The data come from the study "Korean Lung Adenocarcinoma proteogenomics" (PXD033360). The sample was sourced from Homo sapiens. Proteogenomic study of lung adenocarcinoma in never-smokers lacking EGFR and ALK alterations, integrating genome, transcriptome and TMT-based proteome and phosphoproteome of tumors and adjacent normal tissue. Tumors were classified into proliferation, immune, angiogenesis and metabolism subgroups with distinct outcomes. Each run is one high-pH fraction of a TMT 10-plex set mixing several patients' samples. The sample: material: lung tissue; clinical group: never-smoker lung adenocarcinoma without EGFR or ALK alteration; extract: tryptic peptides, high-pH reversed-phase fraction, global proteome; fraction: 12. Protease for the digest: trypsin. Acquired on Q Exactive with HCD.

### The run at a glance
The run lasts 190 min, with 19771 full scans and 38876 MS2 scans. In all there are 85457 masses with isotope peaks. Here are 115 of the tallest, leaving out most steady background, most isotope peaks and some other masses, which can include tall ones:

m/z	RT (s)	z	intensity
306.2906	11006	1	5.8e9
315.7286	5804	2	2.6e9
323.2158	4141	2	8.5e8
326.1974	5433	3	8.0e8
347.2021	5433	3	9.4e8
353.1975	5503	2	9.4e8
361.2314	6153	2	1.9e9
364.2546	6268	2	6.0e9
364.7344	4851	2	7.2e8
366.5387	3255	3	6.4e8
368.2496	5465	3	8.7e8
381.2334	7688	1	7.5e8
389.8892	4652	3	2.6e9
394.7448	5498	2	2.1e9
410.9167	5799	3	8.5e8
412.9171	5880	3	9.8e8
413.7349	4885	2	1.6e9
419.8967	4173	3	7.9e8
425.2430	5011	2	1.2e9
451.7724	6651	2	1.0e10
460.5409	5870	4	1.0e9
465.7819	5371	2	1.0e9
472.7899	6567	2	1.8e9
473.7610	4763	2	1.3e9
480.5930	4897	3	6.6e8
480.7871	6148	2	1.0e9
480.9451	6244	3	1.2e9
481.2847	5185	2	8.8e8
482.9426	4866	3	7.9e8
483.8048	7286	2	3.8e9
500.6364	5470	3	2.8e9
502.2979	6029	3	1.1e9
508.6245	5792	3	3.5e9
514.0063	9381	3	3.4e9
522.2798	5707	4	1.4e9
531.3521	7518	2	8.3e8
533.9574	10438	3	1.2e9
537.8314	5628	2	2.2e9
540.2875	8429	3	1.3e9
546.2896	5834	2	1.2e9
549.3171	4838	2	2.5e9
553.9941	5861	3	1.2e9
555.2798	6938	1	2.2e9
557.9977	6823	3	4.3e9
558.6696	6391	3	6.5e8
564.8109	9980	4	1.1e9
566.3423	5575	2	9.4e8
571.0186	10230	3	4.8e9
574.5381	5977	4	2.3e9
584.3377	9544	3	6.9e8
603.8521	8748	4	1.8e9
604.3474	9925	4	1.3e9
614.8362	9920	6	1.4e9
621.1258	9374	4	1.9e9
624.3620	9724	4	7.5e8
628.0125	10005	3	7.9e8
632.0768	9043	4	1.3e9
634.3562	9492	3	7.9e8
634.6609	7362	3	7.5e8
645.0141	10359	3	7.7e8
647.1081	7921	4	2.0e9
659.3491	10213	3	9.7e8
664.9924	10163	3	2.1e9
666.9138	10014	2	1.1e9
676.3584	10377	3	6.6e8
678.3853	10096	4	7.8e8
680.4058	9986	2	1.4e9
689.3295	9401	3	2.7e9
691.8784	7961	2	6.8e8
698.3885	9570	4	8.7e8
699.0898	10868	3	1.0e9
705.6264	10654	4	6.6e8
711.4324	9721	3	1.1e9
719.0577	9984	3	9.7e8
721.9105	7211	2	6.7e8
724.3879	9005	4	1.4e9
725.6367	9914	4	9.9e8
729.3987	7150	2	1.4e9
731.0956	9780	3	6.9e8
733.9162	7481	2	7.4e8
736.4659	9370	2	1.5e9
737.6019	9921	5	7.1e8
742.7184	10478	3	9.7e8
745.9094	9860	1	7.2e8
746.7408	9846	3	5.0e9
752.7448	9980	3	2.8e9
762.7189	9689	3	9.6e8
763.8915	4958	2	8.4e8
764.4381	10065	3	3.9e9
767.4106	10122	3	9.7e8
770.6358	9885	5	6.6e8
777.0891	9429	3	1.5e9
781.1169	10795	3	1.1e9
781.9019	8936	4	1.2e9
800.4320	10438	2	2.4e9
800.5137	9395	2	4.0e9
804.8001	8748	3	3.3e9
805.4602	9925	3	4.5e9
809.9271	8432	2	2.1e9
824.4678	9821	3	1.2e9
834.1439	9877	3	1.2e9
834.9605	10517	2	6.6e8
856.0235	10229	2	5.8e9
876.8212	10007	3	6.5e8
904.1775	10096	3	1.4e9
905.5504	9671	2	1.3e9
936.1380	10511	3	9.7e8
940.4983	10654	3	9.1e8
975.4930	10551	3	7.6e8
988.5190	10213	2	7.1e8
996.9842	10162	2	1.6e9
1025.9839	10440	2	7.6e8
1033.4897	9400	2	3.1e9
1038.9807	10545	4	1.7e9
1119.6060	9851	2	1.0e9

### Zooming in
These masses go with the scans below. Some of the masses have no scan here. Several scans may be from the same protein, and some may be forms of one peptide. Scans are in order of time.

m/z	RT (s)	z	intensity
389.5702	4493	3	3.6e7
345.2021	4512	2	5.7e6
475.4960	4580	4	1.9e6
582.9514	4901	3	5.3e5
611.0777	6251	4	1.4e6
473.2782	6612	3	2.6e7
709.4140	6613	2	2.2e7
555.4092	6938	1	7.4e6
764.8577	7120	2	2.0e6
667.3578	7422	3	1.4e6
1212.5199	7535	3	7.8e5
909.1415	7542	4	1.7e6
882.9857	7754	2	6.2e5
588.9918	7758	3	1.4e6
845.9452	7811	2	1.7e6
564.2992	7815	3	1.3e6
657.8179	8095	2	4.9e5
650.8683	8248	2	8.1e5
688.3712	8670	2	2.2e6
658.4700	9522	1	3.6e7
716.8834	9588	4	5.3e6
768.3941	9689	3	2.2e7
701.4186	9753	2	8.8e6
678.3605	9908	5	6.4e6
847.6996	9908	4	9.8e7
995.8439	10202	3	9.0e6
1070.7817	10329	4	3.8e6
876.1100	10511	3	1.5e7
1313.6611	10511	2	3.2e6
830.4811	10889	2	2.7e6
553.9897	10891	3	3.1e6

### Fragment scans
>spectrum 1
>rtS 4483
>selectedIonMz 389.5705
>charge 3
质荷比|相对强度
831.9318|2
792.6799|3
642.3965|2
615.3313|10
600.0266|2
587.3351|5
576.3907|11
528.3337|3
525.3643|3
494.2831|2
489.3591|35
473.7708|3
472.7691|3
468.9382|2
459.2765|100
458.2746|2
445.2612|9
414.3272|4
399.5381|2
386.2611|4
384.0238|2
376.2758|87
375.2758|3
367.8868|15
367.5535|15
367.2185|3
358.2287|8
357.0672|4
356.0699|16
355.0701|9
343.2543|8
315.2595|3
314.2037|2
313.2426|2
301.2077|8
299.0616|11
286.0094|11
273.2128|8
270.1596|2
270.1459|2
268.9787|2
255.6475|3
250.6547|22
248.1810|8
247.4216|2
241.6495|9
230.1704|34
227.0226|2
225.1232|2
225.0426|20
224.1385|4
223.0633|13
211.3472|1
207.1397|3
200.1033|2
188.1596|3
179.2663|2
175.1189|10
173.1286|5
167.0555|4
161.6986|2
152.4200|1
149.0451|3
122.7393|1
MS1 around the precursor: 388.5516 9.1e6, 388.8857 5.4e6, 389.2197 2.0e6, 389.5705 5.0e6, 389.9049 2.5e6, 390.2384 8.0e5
Sequence: unassigned

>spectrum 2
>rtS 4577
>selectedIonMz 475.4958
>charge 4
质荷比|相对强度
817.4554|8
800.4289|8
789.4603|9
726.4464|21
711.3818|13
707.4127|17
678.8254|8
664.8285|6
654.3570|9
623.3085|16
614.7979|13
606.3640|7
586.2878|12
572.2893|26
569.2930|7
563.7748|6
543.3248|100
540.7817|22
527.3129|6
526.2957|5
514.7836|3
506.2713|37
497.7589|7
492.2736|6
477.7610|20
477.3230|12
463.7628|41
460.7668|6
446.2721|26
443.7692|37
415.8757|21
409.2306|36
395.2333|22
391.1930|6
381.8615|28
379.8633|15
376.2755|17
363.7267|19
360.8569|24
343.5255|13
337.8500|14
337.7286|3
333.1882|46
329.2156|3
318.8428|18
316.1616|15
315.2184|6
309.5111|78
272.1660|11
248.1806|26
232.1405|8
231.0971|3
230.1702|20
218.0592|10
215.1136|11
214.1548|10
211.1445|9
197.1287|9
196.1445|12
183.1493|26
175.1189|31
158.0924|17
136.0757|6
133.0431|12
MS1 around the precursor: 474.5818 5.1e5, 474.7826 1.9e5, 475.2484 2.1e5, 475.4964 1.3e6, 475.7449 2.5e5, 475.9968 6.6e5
Sequence: (+229.16)-RGTLC(+57.02)HGC(+57.02)GQPITGR
Posterior probability: 99%
Explained peaks:
543.3248 → y5
333.1882 → y3
506.2713 → b7++
409.2306 → b5++
175.1189 → y1
183.1493 → internal-PI-CO
446.2721 → y4
230.1702 → whole tag
477.7610 → b6++
318.8428 → b6+++
158.0924 → y1-NH3
316.1616 → y3-NH3
337.8500 → b7+++
711.3818 → y7-NH3
614.7979 → b9++
586.2878 → b8++
133.0431 → imm C(cam)
215.1136 → y2-NH3
272.1660 → y5++
218.0592 → internal-GC(+57.02)
211.1445 → internal-PI
789.4603 → a5
654.3570 → y6-NH3
678.8254 → b10++
232.1405 → y2
817.4554 → b5
800.4289 → b5-NH3
497.7589 → b7-NH3++
391.1930 → b8+++
527.3129 → b3-NH3
526.2957 → y5-NH3
329.2156 → b4++

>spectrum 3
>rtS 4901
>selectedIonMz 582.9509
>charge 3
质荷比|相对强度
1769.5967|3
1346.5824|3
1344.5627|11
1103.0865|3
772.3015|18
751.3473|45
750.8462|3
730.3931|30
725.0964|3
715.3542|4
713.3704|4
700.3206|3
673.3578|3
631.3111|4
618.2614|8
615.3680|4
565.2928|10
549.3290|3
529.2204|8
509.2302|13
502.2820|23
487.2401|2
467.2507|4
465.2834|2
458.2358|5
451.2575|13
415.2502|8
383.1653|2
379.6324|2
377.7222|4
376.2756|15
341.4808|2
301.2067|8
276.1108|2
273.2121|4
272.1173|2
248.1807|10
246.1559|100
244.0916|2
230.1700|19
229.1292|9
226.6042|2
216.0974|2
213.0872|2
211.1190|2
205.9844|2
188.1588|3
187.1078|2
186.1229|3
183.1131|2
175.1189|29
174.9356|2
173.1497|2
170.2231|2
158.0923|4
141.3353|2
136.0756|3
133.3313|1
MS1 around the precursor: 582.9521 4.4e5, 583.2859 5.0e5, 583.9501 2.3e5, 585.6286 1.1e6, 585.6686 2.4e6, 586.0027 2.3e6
Sequence: (+229.16)-ANSLDNERC(+57.02)PDAR
Posterior probability: 99%
Explained peaks:
246.1559 → y2
751.3473 → b11++
730.3931 → b5
175.1189 → y1
502.2820 → b3
230.1700 → whole tag
509.2302 → y8++
565.2928 → b8++
229.1292 → y2-NH3
415.2502 → b2
301.2067 → b1
529.2204 → internal-RC(+57.02)PD
618.2614 → y5
458.2358 → y4
713.3704 → b5-NH3
158.0923 → y1-NH3
615.3680 → b4
273.2121 → a1
213.0872 → internal-PD
244.0916 → internal-NE
216.0974 → internal-NE-CO

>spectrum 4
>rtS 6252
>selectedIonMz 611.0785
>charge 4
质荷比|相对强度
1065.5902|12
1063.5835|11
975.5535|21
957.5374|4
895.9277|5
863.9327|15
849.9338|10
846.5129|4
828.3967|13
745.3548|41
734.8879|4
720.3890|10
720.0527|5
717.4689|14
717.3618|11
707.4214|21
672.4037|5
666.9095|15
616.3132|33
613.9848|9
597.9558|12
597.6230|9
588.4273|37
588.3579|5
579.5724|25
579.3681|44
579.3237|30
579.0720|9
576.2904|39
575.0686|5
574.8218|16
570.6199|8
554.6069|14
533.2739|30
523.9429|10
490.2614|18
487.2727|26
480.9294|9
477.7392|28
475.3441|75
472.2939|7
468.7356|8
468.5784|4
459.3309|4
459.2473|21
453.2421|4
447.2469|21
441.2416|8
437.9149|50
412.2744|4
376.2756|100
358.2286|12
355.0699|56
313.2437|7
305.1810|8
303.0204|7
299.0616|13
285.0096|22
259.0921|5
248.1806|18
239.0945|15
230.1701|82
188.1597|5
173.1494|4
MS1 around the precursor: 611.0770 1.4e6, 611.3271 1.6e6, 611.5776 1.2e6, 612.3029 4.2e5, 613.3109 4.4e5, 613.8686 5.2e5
Sequence: unassigned

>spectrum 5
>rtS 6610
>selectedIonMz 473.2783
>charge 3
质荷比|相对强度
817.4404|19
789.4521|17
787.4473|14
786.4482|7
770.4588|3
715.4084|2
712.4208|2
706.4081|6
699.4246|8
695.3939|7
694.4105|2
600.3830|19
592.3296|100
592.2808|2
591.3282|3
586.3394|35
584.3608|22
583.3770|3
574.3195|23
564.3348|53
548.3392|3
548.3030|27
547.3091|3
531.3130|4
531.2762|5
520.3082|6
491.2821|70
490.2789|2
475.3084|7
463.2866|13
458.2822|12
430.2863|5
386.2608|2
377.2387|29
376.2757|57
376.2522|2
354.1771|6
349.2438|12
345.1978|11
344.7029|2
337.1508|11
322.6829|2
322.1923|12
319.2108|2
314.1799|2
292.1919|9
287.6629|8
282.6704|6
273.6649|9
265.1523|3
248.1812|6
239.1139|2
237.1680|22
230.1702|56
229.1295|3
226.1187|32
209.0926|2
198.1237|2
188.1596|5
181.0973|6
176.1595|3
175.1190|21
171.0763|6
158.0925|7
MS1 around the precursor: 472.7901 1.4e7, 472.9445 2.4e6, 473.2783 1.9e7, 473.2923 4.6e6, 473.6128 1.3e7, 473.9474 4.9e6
Sequence: (+229.16)-FNTPQQPK(+229.16)
Posterior probability: 99%
Explained peaks:
592.3296 → b3
491.2821 → b2
376.2757 → y1
230.1702 → whole tag
564.3348 → a3
226.1187 → internal-PQ
377.2387 → b1
574.3195 → b3-H2O
584.3608 → y3-NH3
237.1680 → y2++
817.4404 → b5
463.2866 → a2
349.2438 → a1
354.1771 → internal-PQQ
583.3770 → y3-H2O
712.4208 → y4-NH3
198.1237 → internal-PQ-CO

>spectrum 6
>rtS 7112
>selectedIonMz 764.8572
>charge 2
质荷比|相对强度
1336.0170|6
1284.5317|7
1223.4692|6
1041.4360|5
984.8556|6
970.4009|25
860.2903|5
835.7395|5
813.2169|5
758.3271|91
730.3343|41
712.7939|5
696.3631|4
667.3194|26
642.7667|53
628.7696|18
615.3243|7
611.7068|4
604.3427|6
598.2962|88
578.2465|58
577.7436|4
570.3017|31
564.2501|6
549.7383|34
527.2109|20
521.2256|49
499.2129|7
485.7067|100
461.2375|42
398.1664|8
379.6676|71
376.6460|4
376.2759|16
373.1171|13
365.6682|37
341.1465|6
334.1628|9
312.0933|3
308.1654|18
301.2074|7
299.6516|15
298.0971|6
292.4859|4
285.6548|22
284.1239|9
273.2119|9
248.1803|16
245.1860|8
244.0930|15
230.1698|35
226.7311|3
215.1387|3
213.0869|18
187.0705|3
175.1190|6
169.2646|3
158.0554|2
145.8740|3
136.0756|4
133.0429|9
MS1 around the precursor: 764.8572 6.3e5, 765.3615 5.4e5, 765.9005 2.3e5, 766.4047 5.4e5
Sequence: (+229.16)-AC(+57.02)HC(+57.02)PDAGGELI
Posterior probability: 99%
Explained peaks:
485.7067 → b6++
758.3271 → b4
598.2962 → b3
578.2465 → b9++
642.7667 → b10++
521.2256 → b7++
461.2375 → b2
730.3343 → a4
230.1698 → whole tag
549.7383 → b8++
570.3017 → a3
970.4009 → b6
527.2109 → internal-PDAGGE
213.0869 → internal-PD
244.0930 → internal-DAG
373.1171 → internal-C(+57.02)PD
273.2119 → a1
133.0429 → imm C(cam)
284.1239 → internal-PDA
398.1664 → internal-PDAGG
245.1860 → y2
301.2074 → b1
1284.5317 → b10
298.0971 → internal-C(+57.02)H
341.1465 → internal-PDAG
1041.4360 → b7
187.0705 → internal-DA

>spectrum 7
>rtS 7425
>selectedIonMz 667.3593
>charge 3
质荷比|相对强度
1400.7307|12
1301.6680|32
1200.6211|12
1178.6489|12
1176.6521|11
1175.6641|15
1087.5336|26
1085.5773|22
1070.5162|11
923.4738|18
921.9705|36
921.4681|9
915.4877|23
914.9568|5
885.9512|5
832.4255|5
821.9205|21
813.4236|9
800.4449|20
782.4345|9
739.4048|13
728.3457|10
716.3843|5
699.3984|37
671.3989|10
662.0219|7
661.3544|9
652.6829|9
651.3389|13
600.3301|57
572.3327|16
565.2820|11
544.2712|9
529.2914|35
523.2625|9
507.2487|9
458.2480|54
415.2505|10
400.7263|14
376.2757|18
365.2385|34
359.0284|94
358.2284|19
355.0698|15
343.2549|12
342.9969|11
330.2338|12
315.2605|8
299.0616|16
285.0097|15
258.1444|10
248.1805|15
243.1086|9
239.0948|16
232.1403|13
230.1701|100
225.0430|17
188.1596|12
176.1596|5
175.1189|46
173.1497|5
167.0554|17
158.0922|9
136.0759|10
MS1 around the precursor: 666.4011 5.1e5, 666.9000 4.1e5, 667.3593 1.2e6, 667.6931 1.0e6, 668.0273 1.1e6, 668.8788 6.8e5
Sequence: no reliable match

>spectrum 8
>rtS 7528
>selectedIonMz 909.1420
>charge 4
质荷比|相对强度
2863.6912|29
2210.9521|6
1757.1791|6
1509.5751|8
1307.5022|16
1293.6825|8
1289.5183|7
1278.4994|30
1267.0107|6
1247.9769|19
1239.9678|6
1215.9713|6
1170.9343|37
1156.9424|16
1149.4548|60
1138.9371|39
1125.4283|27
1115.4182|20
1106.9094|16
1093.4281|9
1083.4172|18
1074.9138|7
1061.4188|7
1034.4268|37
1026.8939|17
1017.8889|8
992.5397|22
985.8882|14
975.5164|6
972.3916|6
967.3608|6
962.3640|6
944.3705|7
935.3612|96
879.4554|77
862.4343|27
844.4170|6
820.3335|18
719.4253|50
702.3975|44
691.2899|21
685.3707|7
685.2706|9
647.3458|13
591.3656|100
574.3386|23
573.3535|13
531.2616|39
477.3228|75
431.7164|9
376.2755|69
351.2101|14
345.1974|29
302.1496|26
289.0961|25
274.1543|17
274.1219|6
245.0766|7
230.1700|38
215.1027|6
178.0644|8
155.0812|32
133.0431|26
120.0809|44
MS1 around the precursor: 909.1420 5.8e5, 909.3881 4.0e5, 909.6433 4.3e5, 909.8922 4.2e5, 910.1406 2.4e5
Sequence: (+229.16)-DGEC(+57.02)EDVDEC(+57.02)AM(+15.99)GTHTC(+57.02)QPGFLC(+57.02)QNTK(+229.16)
Posterior probability: 99%
Explained peaks:
591.3656 → y3
935.3612 → b6
879.4554 → y5
477.3228 → y2
376.2755 → y1
1149.4548 → b8
719.4253 → y4
120.0809 → imm F
702.3975 → y4-NH3
531.2616 → b3
230.1700 → whole tag
1034.4268 → b7
1170.9343 → b18++
155.0812 → internal-PG
1278.4994 → b9
345.1974 → b1
862.4343 → y5-NH3
133.0431 → imm C(cam)
302.1496 → internal-PGF
289.0961 → internal-C(+57.02)Q
574.3386 → y3-NH3
992.5397 → y6
691.2899 → b4
1247.9769 → b20++
820.3335 → b5
1026.8939 → b16++
1106.9094 → b17++
351.2101 → y4-H2O++
573.3535 → y3-H2O
647.3458 → y9++
431.7164 → y5-NH3++
1293.6825 → y9
1017.8889 → b16-H2O++
1509.5751 → b11
245.0766 → internal-ED
274.1219 → internal-LC(+57.02)
215.1027 → internal-DV
975.5164 → y6-NH3
967.3608 → b15-H2O++

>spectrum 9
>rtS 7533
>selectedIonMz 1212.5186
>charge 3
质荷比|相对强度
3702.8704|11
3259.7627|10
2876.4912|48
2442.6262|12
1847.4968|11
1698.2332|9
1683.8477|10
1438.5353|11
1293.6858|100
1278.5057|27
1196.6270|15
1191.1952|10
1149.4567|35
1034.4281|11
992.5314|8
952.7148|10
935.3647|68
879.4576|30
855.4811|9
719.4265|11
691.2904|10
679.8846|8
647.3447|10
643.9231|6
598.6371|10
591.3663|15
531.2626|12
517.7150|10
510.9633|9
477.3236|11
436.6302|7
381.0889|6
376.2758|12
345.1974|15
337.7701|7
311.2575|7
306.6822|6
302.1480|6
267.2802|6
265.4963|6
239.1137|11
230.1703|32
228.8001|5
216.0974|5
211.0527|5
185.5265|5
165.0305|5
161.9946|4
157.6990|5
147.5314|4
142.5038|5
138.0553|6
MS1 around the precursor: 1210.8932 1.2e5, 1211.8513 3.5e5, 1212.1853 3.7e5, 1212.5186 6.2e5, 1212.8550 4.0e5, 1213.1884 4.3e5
Sequence: (+229.16)-DGEC(+57.02)EDVDEC(+57.02)AM(+15.99)GTHTC(+57.02)QPGFLC(+57.02)QNTK(+229.16) via the M+2 peak
Posterior probability: 95%
Explained peaks:
1293.6858 → y9
935.3647 → b6
1149.4567 → b8
230.1703 → whole tag
879.4576 → y5
1278.5057 → b9
591.3663 → y3
1196.6270 → y8
345.1974 → b1
376.2758 → y1
531.2626 → b3
239.1137 → internal-TH
719.4265 → y4
1034.4281 → b7
477.3236 → y2
1438.5353 → b10
647.3447 → y9++
691.2904 → b4
992.5314 → y6
302.1480 → internal-PGF
216.0974 → internal-NT

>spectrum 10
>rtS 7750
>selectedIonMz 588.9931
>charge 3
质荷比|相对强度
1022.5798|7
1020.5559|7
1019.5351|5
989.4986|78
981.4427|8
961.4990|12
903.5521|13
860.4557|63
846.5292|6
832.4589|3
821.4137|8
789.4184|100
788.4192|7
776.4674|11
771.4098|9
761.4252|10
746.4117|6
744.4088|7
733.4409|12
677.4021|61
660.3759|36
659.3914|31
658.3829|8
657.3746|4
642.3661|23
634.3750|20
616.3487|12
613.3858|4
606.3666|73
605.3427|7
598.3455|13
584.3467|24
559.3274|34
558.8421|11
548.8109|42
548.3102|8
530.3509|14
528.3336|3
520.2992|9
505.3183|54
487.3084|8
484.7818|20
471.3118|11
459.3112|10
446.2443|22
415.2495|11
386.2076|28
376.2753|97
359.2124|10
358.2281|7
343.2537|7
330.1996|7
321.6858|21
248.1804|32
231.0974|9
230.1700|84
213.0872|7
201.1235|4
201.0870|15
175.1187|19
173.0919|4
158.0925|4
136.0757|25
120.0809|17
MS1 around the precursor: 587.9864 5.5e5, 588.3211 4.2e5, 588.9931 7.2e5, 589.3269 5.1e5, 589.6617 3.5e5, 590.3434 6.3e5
Sequence: (+229.16)-ESLTEAEVATEK(+229.16)
Posterior probability: 99%
Explained peaks:
789.4184 → b5
376.2753 → y1
230.1700 → whole tag
989.4986 → b7
606.3666 → y3
860.4557 → b6
677.4021 → y4
505.3183 → y2
660.3759 → b4
559.3274 → b3
659.3914 → y4-H2O
642.3661 → b4-H2O
446.2443 → b2
201.0870 → internal-EA
961.4990 → a7
776.4674 → y5
761.4252 → a5
359.2124 → b1
771.4098 → b5-H2O
231.0974 → internal-TE
487.3084 → y2-H2O
330.1996 → y4-H2O++
213.0872 → internal-TE-H2O
173.0919 → internal-AT
201.1235 → internal-SL
832.4589 → a6

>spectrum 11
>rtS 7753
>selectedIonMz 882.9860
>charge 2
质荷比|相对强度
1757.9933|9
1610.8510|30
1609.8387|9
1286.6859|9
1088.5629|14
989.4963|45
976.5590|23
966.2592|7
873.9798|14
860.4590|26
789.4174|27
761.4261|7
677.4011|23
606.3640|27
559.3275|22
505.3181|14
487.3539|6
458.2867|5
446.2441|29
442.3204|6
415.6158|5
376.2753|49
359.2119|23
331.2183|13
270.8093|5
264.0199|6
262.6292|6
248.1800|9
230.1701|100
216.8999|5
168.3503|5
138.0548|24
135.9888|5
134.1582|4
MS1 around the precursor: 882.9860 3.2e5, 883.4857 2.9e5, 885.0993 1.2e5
The same neutral mass as scan 10, at another charge and at about the same time. Recurring here: scan 10's b3, b5, b6, b7, y1, y2, y3 and y4.
Sequence: (+229.16)-ESLTEAEVATEK(+229.16)
Posterior probability: 99%
Explained peaks:
230.1701 → whole tag
376.2753 → y1
989.4963 → b7
446.2441 → b2
789.4174 → b5
606.3640 → y3
860.4590 → b6
677.4011 → y4
359.2119 → b1
559.3275 → b3
505.3181 → y2
873.9798 → p-H2O++
1088.5629 → b8
331.2183 → a1
761.4261 → a5

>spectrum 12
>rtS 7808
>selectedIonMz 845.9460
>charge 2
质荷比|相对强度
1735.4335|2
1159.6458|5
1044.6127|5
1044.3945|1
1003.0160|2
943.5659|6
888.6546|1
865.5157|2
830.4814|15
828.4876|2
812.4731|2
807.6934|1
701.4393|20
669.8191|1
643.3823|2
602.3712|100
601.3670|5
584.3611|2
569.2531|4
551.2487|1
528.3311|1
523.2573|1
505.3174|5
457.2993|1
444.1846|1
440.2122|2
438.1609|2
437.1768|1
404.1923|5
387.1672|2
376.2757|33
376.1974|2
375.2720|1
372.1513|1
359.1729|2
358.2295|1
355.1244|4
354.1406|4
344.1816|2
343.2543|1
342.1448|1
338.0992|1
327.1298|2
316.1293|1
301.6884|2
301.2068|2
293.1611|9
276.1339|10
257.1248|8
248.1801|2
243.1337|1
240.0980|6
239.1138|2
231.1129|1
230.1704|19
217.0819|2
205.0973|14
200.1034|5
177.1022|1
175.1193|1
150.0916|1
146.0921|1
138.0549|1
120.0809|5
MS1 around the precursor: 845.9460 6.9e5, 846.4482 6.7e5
Sequence: FGAQQDTIEVPEK(+229.16)
Posterior probability: 99%
Explained peaks:
602.3712 → y3
376.2757 → y1
701.4393 → y4
230.1704 → whole tag
830.4814 → y5
205.0973 → b2
276.1339 → b3
257.1248 → internal-QQ
943.5659 → y6
120.0809 → imm F
404.1923 → b4
200.1034 → internal-AQ
1044.6127 → y7
505.3174 → y2
1159.6458 → y8
217.0819 → internal-DT
387.1672 → b4-NH3
812.4731 → y5-H2O
376.1974 → a4
584.3611 → y3-H2O
344.1816 → internal-TIE
372.1513 → internal-QQD
243.1337 → internal-IE
177.1022 → a2

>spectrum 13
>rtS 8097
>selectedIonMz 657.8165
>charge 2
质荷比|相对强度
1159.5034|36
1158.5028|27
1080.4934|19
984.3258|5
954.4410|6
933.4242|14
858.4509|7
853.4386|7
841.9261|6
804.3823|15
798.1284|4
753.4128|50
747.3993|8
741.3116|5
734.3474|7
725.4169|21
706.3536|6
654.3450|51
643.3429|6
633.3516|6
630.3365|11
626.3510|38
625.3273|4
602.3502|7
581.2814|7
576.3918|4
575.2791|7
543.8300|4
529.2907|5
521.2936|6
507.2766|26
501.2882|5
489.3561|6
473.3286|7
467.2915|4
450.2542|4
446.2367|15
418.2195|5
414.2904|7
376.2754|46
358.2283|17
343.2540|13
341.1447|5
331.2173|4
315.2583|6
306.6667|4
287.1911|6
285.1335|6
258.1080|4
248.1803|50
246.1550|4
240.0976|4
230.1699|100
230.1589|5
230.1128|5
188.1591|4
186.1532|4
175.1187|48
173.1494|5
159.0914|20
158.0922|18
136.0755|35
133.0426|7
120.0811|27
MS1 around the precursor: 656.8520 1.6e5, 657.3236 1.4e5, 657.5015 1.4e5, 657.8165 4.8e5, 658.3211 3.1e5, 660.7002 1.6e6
Sequence: (+229.16)-LAC(+57.02)C(+57.02)YGWR
Posterior probability: 95%
Explained peaks:
230.1699 → whole tag
175.1187 → y1
136.0755 → imm Y
159.0914 → imm W
158.0922 → y1-NH3
343.2540 → b1
734.3474 → b4
581.2814 → y4
414.2904 → b2
133.0426 → imm C(cam)
706.3536 → a4
315.2583 → a1
954.4410 → b6
741.3116 → y5
418.2195 → y3

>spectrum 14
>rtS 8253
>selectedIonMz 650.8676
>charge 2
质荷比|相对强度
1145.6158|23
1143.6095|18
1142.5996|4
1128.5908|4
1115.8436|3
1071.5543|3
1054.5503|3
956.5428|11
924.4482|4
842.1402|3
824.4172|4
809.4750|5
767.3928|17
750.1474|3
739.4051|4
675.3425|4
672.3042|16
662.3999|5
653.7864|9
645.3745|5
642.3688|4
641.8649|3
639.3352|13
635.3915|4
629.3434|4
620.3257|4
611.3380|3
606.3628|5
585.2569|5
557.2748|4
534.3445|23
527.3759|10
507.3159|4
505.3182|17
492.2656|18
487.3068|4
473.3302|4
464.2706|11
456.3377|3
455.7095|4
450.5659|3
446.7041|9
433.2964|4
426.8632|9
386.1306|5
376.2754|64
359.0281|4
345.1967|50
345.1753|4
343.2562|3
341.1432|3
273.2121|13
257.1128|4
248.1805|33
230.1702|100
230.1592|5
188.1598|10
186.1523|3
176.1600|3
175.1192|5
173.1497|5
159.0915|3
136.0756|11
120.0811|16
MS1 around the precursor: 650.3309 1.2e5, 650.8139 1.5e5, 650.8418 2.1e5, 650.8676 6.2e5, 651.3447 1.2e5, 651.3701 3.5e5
Sequence: (+229.16)-DFFQGTK(+229.16)
Posterior probability: 99%
Explained peaks:
230.1702 → whole tag
376.2754 → y1
345.1967 → b1
534.3445 → y3
492.2656 → b2
767.3928 → b4
120.0811 → imm F
639.3352 → b3
956.5428 → y6
464.2706 → a2
662.3999 → y4
809.4750 → y5
645.3745 → y4-NH3
824.4172 → b5
642.3688 → p-H2O++ M+1
611.3380 → a3
641.8649 → p-H2O++

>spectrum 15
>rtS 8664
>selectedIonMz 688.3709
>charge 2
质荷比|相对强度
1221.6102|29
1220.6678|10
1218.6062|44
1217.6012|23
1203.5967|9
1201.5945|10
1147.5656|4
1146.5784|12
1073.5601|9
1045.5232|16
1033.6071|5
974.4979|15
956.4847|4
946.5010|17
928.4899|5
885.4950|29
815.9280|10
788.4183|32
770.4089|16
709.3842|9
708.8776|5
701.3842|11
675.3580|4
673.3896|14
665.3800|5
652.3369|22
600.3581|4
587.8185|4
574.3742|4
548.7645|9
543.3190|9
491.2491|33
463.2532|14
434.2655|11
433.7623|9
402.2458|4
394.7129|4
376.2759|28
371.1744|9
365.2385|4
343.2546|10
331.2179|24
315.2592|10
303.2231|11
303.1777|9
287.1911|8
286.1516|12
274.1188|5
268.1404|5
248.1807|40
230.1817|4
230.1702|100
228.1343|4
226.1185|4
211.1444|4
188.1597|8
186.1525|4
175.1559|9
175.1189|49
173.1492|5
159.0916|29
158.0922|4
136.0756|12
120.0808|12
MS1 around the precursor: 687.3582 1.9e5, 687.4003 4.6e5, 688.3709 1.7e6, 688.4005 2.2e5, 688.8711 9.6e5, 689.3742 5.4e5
Sequence: (+229.16)-TC(+57.02)PLSWVQR
Posterior probability: 99%
Explained peaks:
230.1702 → whole tag
175.1189 → y1
491.2491 → b2
788.4183 → b5
885.4950 → y7
159.0916 → imm W
331.2179 → b1
946.5010 → a6
1045.5232 → y8
770.4089 → b5-H2O
974.4979 → b6
463.2532 → a2
673.3896 → a4
286.1516 → y2-NH3
303.2231 → a1
701.3842 → b4
1073.5601 → b7
371.1744 → internal-C(+57.02)PL
303.1777 → y2
158.0922 → y1-NH3
956.4847 → b6-H2O
675.3580 → y5
402.2458 → y3

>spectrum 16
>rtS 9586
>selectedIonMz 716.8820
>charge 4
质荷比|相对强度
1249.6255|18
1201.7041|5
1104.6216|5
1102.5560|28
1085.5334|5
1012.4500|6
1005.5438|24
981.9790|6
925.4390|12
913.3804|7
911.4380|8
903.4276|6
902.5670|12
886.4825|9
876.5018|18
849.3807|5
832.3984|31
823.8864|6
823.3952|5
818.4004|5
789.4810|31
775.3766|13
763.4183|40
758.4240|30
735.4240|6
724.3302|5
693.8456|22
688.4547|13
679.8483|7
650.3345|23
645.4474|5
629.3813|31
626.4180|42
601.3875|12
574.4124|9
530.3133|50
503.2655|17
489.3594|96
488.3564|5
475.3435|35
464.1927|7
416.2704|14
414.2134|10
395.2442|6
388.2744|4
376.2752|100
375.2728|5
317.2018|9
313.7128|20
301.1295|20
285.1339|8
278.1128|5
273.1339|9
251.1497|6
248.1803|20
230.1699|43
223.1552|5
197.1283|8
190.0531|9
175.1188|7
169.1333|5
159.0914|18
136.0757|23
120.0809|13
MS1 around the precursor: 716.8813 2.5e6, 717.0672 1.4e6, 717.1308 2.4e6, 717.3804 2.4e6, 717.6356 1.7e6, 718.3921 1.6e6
Sequence: (+229.16)-SVNVEQTDFHYNWLIYHLK(+229.16)
Posterior probability: 99%
Explained peaks:
376.2752 → y1
489.3594 → y2
530.3133 → b3
230.1699 → whole tag
626.4180 → y3
629.3813 → b4
789.4810 → y4
832.3984 → b12++
758.4240 → b5
1102.5560 → b8
136.0757 → imm Y
693.8456 → b10++
313.7128 → y3++
301.1295 → internal-HY
159.0914 → imm W
1249.6255 → b9
416.2704 → b2
120.0809 → imm F
775.3766 → b11++
601.3875 → a4
902.5670 → y5
925.4390 → b13++
414.2134 → internal-NWL
317.2018 → b1
273.1339 → internal-HY-CO
886.4825 → b6
285.1339 → internal-FH
464.1927 → internal-YNW
823.8864 → b12-NH3++
981.9790 → b14++
251.1497 → internal-HL
395.2442 → y4++
278.1128 → internal-YN
823.3952 → b12-H2O++
1085.5334 → b8-NH3
223.1552 → internal-HL-CO
388.2744 → a2

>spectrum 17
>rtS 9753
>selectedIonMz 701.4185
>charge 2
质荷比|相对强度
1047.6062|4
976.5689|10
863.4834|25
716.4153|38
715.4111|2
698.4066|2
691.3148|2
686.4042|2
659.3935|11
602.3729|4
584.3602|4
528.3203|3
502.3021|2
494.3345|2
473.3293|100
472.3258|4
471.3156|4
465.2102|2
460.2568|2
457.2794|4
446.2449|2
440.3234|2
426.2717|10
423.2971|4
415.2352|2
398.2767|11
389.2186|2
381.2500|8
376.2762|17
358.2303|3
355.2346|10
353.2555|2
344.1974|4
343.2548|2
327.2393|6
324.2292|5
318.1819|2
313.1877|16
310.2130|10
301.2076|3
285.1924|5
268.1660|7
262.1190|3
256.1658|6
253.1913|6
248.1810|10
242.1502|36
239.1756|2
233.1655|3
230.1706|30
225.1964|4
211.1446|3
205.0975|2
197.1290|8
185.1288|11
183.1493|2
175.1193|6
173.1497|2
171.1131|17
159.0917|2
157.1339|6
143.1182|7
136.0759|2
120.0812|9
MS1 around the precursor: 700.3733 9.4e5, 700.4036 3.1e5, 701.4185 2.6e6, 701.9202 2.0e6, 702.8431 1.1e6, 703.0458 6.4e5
Sequence: GLALALFGGEPK(+229.16)
Posterior probability: 99%
Explained peaks:
473.3293 → y2
716.4153 → y5
242.1502 → b3
230.1706 → whole tag
863.4834 → y6
376.2762 → y1
171.1131 → b2
398.2767 → a5
185.1288 → internal-LA
659.3935 → y4
426.2717 → b5
355.2346 → b4
976.5689 → y7
120.0812 → imm F
143.1182 → a2
327.2393 → a4
256.1658 → internal-ALA
157.1339 → internal-LA-CO
1047.6062 → y8
584.3602 → y3-H2O
602.3729 → y3
262.1190 → internal-FGG
389.2186 → internal-ALFG
698.4066 → y5-H2O
318.1819 → internal-LFG
205.0975 → internal-FG

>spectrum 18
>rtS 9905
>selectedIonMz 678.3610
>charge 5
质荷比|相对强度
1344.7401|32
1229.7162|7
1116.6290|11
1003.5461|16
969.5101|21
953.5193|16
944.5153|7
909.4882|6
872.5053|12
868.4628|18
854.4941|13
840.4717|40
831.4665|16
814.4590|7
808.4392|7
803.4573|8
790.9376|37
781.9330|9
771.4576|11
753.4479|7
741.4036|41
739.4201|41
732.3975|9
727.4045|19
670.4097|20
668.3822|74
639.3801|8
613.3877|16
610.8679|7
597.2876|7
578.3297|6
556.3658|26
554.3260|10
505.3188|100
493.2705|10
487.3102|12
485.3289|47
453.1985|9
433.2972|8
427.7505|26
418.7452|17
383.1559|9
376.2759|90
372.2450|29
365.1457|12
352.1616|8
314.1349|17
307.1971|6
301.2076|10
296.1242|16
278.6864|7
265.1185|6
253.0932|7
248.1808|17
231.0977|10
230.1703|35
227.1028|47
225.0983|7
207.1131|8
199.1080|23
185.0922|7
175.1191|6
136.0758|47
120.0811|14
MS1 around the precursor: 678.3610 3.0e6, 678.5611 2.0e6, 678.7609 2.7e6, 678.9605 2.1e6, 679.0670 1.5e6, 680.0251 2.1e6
Sequence: (+229.16)-AALAGGTTMIIDHVVPEPESSLTEAYEK(+229.16)
Posterior probability: 99%
Explained peaks:
505.3188 → y2
376.2759 → y1
668.3822 → y3
136.0758 → imm Y
485.3289 → b3
227.1028 → internal-PE
739.4201 → y4
741.4036 → b13++
840.4717 → b15++
790.9376 → b14++
230.1703 → whole tag
1344.7401 → b12
372.2450 → b2
556.3658 → b4
199.1080 → internal-PE-CO
969.5101 → y6
670.4097 → b6
868.4628 → y5
314.1349 → internal-PES
953.5193 → b17++
296.1242 → internal-PES-H2O
1003.5461 → b9
613.3877 → b5
831.4665 → b15-H2O++
854.4941 → b8-H2O
872.5053 → b8
487.3102 → y2-H2O
771.4576 → b7
1116.6290 → b10
231.0977 → internal-TE
301.2076 → b1
732.3975 → b13-H2O++
453.1985 → internal-PEPE
781.9330 → b14-H2O++
352.1616 → internal-DHV
253.0932 → internal-DH
225.0983 → internal-DH-CO
944.5153 → b17-H2O++
753.4479 → b7-H2O
1229.7162 → b11

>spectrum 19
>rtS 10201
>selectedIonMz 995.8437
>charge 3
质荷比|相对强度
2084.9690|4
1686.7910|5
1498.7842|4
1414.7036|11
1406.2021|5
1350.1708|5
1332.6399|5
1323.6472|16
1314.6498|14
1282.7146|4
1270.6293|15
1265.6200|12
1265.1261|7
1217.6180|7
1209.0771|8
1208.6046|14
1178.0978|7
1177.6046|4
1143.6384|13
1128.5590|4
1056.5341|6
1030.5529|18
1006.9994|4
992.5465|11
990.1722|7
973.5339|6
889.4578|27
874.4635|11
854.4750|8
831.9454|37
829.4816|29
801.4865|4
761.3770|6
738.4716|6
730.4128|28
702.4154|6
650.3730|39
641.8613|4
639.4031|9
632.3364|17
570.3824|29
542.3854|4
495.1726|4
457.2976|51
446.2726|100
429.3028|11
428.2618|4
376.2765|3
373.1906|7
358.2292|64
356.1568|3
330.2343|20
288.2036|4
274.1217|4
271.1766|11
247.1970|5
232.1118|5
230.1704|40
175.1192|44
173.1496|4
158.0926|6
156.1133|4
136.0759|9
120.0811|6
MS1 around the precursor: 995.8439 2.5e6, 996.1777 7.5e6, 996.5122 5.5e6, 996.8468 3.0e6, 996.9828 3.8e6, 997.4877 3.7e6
Sequence: (+229.16)-QVIC(+57.02)VYTDDFTDRLGVLEADSAIR
Posterior probability: 99%
Explained peaks:
446.2726 → y4
358.2292 → b1
457.2976 → b2
175.1192 → y1
230.1704 → whole tag
650.3730 → y12++
831.9454 → y15++
570.3824 → b3
829.4816 → b5
730.4128 → b4
889.4578 → y16++
330.2343 → a1
1030.5529 → y10
632.3364 → y6
1323.6472 → b9
1270.6293 → b20++
1314.6498 → y23++
1143.6384 → y11
1265.6200 → y22++ M+1
429.3028 → a2
874.4635 → y8
992.5465 → b6
271.1766 → y2-NH3
136.0759 → imm Y
1178.0978 → b18++ M+1
373.1906 → internal-VIC(+57.02)
990.1722 → p-NH3+++
1265.1261 → y22++
761.3770 → y7
702.4154 → a4
120.0811 → imm F
1056.5341 → b16++
158.0926 → y1-NH3
973.5339 → y9
1406.2021 → b23++
1686.7910 → b12
641.8613 → y12-NH3++
1177.6046 → b18++
288.2036 → y2
801.4865 → a5
1006.9994 → b15++
428.2618 → y4-H2O
542.3854 → a3
274.1217 → internal-IC(+57.02)
1282.7146 → y12-NH3
495.1726 → internal-YTDD
1128.5590 → y20++
1498.7842 → y14-NH3

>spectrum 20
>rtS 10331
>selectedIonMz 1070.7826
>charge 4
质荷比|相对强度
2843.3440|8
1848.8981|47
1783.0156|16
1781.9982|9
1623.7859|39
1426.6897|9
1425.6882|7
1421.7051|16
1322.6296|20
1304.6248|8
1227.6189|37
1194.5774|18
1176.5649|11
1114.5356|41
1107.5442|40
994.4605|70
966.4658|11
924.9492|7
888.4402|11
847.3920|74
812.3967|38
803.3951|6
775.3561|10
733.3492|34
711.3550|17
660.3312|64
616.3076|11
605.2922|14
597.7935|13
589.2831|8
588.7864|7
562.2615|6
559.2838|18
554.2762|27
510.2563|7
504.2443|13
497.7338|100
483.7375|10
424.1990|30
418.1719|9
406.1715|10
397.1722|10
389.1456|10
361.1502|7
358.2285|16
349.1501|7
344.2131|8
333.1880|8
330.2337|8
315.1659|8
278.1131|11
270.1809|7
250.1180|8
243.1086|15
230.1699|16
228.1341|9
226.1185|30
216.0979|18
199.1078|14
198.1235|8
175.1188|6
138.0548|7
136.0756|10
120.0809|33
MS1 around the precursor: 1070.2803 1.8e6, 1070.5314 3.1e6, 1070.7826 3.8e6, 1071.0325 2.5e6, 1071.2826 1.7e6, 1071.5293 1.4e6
Sequence: (+229.16)-NC(+57.02)TQNFLSQVLGVQNYASIPQPM(+15.99)TDLPELDTPESAR via the M+1 peak
Posterior probability: 75%
Other candidates: (+229.16)-NC(+57.02)TQNFLSQVLGVQNYASIP(+15.99)QPMTDLPELDTPESAR via the M+1 peak - 5%; (+229.16)-NC(+57.02)TQNFLSQVLGVQNYASIPQP(+15.99)MTDLPELDTPESAR via the M+1 peak - 5%
The peaks do not settle the modification site.
Explained peaks for the leading candidate:
847.3920 → b5
994.4605 → b6
660.3312 → y6
1848.8981 → y17-CH4SO
1114.5356 → y10
1107.5442 → b7
1623.7859 → y15-CH4SO
1227.6189 → y11
733.3492 → b4
120.0809 → imm F
226.1185 → internal-PQ
1322.6296 → b9
559.2838 → y5
216.0979 → internal-SQ
1194.5774 → b8
230.1699 → whole tag
1421.7051 → b10
243.1086 → internal-QN
199.1078 → internal-TP
605.2922 → b3
504.2443 → b2
278.1131 → internal-NY
888.4402 → y8
1176.5649 → b8-H2O
966.4658 → a6
406.1715 → internal-QNY
136.0756 → imm Y
775.3561 → y7
228.1341 → internal-QV
1426.6897 → y13-H2O M+1
315.1659 → internal-SQV
250.1180 → internal-NY-CO
333.1880 → y3
1304.6248 → b9-H2O
344.2131 → b1
198.1235 → internal-PQ-CO
1425.6882 → y13-H2O
349.1501 → internal-NYA
270.1809 → internal-VLG
175.1188 → y1

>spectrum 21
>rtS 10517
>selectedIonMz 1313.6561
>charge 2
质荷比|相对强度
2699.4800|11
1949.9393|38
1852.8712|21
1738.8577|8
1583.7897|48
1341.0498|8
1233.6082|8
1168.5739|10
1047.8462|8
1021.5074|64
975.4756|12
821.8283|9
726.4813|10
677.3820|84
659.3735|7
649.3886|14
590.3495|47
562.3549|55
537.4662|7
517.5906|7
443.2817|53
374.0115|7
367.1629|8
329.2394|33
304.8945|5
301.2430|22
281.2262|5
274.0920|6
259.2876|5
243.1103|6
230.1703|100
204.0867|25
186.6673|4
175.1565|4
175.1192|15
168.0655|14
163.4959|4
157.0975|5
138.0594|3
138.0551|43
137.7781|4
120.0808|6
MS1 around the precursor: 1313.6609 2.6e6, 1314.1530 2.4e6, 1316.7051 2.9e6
Sequence: (+229.16)-VNFSPPGDTNSLFPGTWYLER
Posterior probability: 90%
Explained peaks:
230.1703 → whole tag
677.3820 → b4
1021.5074 → y8
562.3549 → a3
443.2817 → b2
1583.7897 → y13
590.3495 → b3
1949.9393 → y17
329.2394 → b1
301.2430 → a1
1852.8712 → y16
175.1192 → y1
649.3886 → a4
975.4756 → y17++
1168.5739 → y9
367.1629 → internal-PPGD
659.3735 → b4-H2O
120.0808 → imm F

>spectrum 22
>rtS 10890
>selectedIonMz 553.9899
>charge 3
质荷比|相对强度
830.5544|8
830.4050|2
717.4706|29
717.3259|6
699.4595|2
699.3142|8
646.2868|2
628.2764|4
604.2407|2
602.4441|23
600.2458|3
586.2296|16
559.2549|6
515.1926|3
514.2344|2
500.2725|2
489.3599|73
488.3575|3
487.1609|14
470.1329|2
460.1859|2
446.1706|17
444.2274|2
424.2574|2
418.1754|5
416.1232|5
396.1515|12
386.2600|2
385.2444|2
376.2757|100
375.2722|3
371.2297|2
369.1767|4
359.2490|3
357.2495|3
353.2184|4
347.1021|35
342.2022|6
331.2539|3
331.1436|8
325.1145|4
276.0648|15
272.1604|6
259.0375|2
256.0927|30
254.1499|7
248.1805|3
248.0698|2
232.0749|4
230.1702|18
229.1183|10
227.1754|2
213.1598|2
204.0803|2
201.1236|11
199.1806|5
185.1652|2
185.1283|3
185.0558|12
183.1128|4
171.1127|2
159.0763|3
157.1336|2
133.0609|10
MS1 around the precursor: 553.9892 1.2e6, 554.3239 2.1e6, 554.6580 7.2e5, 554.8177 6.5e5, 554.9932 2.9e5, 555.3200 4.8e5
Sequence: DC(+57.02)AVLSAIIDLIK(+229.16)
Posterior probability: 99%
Explained peaks:
376.2757 → y1
489.3599 → y2
347.1021 → b3
717.4706 → y4
602.4441 → y3
230.1702 → whole tag
446.1706 → b4
276.0648 → b2
201.1236 → internal-LS
229.1183 → internal-ID
331.1436 → internal-C(+57.02)AV
830.5544 → y5
699.3142 → b7-H2O
254.1499 → internal-LSA-H2O
272.1604 → internal-LSA
342.2022 → internal-IID
559.2549 → b5
717.3259 → b7
199.1806 → internal-II-CO
418.1754 → a4
183.1128 → internal-LS-H2O
628.2764 → b6-H2O
232.0749 → internal-C(+57.02)A
159.0763 → internal-SA
359.2490 → y1-NH3
185.1283 → internal-AI
227.1754 → internal-II
157.1336 → internal-AI-CO
171.1127 → internal-AV
385.2444 → internal-LSAI
646.2868 → b6
248.0698 → a2
444.2274 → internal-C(+57.02)AVL
185.1652 → internal-VL-CO
204.0803 → internal-C(+57.02)A-CO
371.2297 → internal-AVLS
830.4050 → b8
699.4595 → y4-H2O
213.1598 → internal-VL

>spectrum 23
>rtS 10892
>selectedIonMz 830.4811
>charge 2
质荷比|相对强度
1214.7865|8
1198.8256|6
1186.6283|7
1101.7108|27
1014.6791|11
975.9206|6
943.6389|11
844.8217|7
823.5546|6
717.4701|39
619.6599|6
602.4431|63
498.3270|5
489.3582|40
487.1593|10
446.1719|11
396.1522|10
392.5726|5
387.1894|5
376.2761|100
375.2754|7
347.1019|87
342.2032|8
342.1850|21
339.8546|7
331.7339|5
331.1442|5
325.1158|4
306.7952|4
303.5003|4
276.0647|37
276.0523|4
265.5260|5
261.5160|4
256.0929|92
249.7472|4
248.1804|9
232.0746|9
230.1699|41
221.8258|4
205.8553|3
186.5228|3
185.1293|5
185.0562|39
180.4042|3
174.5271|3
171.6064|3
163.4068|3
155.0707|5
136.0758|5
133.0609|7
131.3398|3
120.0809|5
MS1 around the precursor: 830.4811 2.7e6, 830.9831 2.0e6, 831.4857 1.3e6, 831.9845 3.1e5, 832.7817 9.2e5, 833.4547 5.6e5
The same neutral mass as scan 22, at another charge and at about the same time. Recurring here: scan 22's b2, b3, b4, y1, y2, y3 and y4.
Sequence: DC(+57.02)AVLSAIIDLIK(+229.16)
Posterior probability: 99%
Explained peaks:
376.2761 → y1
347.1019 → b3
602.4431 → y3
230.1699 → whole tag
489.3582 → y2
717.4701 → y4
276.0647 → b2
1101.7108 → y8
1014.6791 → y7
943.6389 → y6
446.1719 → b4
232.0746 → internal-C(+57.02)A
1214.7865 → y9
342.2032 → internal-IID
331.1442 → internal-C(+57.02)AV
185.1293 → internal-AI

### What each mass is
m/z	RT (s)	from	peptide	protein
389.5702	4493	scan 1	unknown	-
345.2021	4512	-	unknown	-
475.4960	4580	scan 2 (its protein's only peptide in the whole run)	(+229.16)-RGTLC(+57.02)HGC(+57.02)GQPITGR	LPXN (rests on one peptide)
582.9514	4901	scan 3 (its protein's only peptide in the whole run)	(+229.16)-ANSLDNERC(+57.02)PDAR	PACS2 (rests on one peptide)
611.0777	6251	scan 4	unknown	-
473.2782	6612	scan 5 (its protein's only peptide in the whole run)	(+229.16)-FNTPQQPK(+229.16)	OLA1 (rests on one peptide)
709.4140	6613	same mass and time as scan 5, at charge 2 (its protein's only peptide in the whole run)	(+229.16)-FNTPQQPK(+229.16)	OLA1 (rests on one peptide)
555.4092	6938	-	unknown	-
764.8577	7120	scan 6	(+229.16)-AC(+57.02)HC(+57.02)PDAGGELI	FBLN2
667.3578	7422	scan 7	unknown	-
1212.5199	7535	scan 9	(+229.16)-DGEC(+57.02)EDVDEC(+57.02)AM(+15.99)GTHTC(+57.02)QPGFLC(+57.02)QNTK(+229.16) via the M+2 peak	FBLN2
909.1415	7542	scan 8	(+229.16)-DGEC(+57.02)EDVDEC(+57.02)AM(+15.99)GTHTC(+57.02)QPGFLC(+57.02)QNTK(+229.16)	FBLN2
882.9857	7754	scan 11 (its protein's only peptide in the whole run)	(+229.16)-ESLTEAEVATEK(+229.16)	LIG1 (rests on one peptide)
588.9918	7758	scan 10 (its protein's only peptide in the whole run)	(+229.16)-ESLTEAEVATEK(+229.16)	LIG1 (rests on one peptide)
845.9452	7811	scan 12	FGAQQDTIEVPEK(+229.16)	MCM2
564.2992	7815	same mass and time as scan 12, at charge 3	FGAQQDTIEVPEK(+229.16)	MCM2
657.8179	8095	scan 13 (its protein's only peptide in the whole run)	(+229.16)-LAC(+57.02)C(+57.02)YGWR	EGFL6 (rests on one peptide)
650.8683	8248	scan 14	(+229.16)-DFFQGTK(+229.16)	DPYSL3 (or a close relative)
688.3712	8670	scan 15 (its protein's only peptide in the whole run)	(+229.16)-TC(+57.02)PLSWVQR	DIP2B (rests on one peptide)
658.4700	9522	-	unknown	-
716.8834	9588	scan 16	(+229.16)-SVNVEQTDFHYNWLIYHLK(+229.16)	DHX36
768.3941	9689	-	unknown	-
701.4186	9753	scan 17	GLALALFGGEPK(+229.16)	MCM2
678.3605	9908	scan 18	(+229.16)-AALAGGTTMIIDHVVPEPESSLTEAYEK(+229.16)	DPYSL3 (or a close relative)
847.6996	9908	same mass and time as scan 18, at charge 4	(+229.16)-AALAGGTTMIIDHVVPEPESSLTEAYEK(+229.16)	DPYSL3 (or a close relative)
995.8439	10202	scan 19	(+229.16)-QVIC(+57.02)VYTDDFTDRLGVLEADSAIR	C11orf68
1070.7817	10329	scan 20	(+229.16)-NC(+57.02)TQNFLSQVLGVQNYASIPQPM(+15.99)TDLPELDTPESAR via the M+1 peak (site uncertain)	SEC24A
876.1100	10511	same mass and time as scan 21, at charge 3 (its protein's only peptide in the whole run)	(+229.16)-VNFSPPGDTNSLFPGTWYLER	HMGCS2 (rests on one peptide)
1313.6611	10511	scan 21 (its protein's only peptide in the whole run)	(+229.16)-VNFSPPGDTNSLFPGTWYLER	HMGCS2 (rests on one peptide)
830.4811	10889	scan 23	DC(+57.02)AVLSAIIDLIK(+229.16)	DHX36
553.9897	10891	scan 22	DC(+57.02)AVLSAIIDLIK(+229.16)	DHX36

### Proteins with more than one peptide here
- Scans 6, 8 and 9: 2 peptides of Fibulin-2 (FBLN2, P98095). These scans cover residues 159-170 and 759-785 of its 1184 residues.
- Scans 12 and 17: 2 peptides of DNA replication licensing factor MCM2 (MCM2, P49736). These scans cover residues 494-505 and 851-863 of its 904 residues.
- Scans 14 and 18: 2 peptides of Isoform LCRMP-4 of Dihydropyrimidinase-related protein 3 (DPYSL3, Q14195-2). These scans cover residues 202-236 of its 684 residues. Each could also come from a close relative.
- Scans 16, 22 and 23: 2 peptides of ATP-dependent DNA/RNA helicase DHX36 (DHX36, Q9H2U1). These scans cover residues 873-891 and 976-988 of its 1008 residues.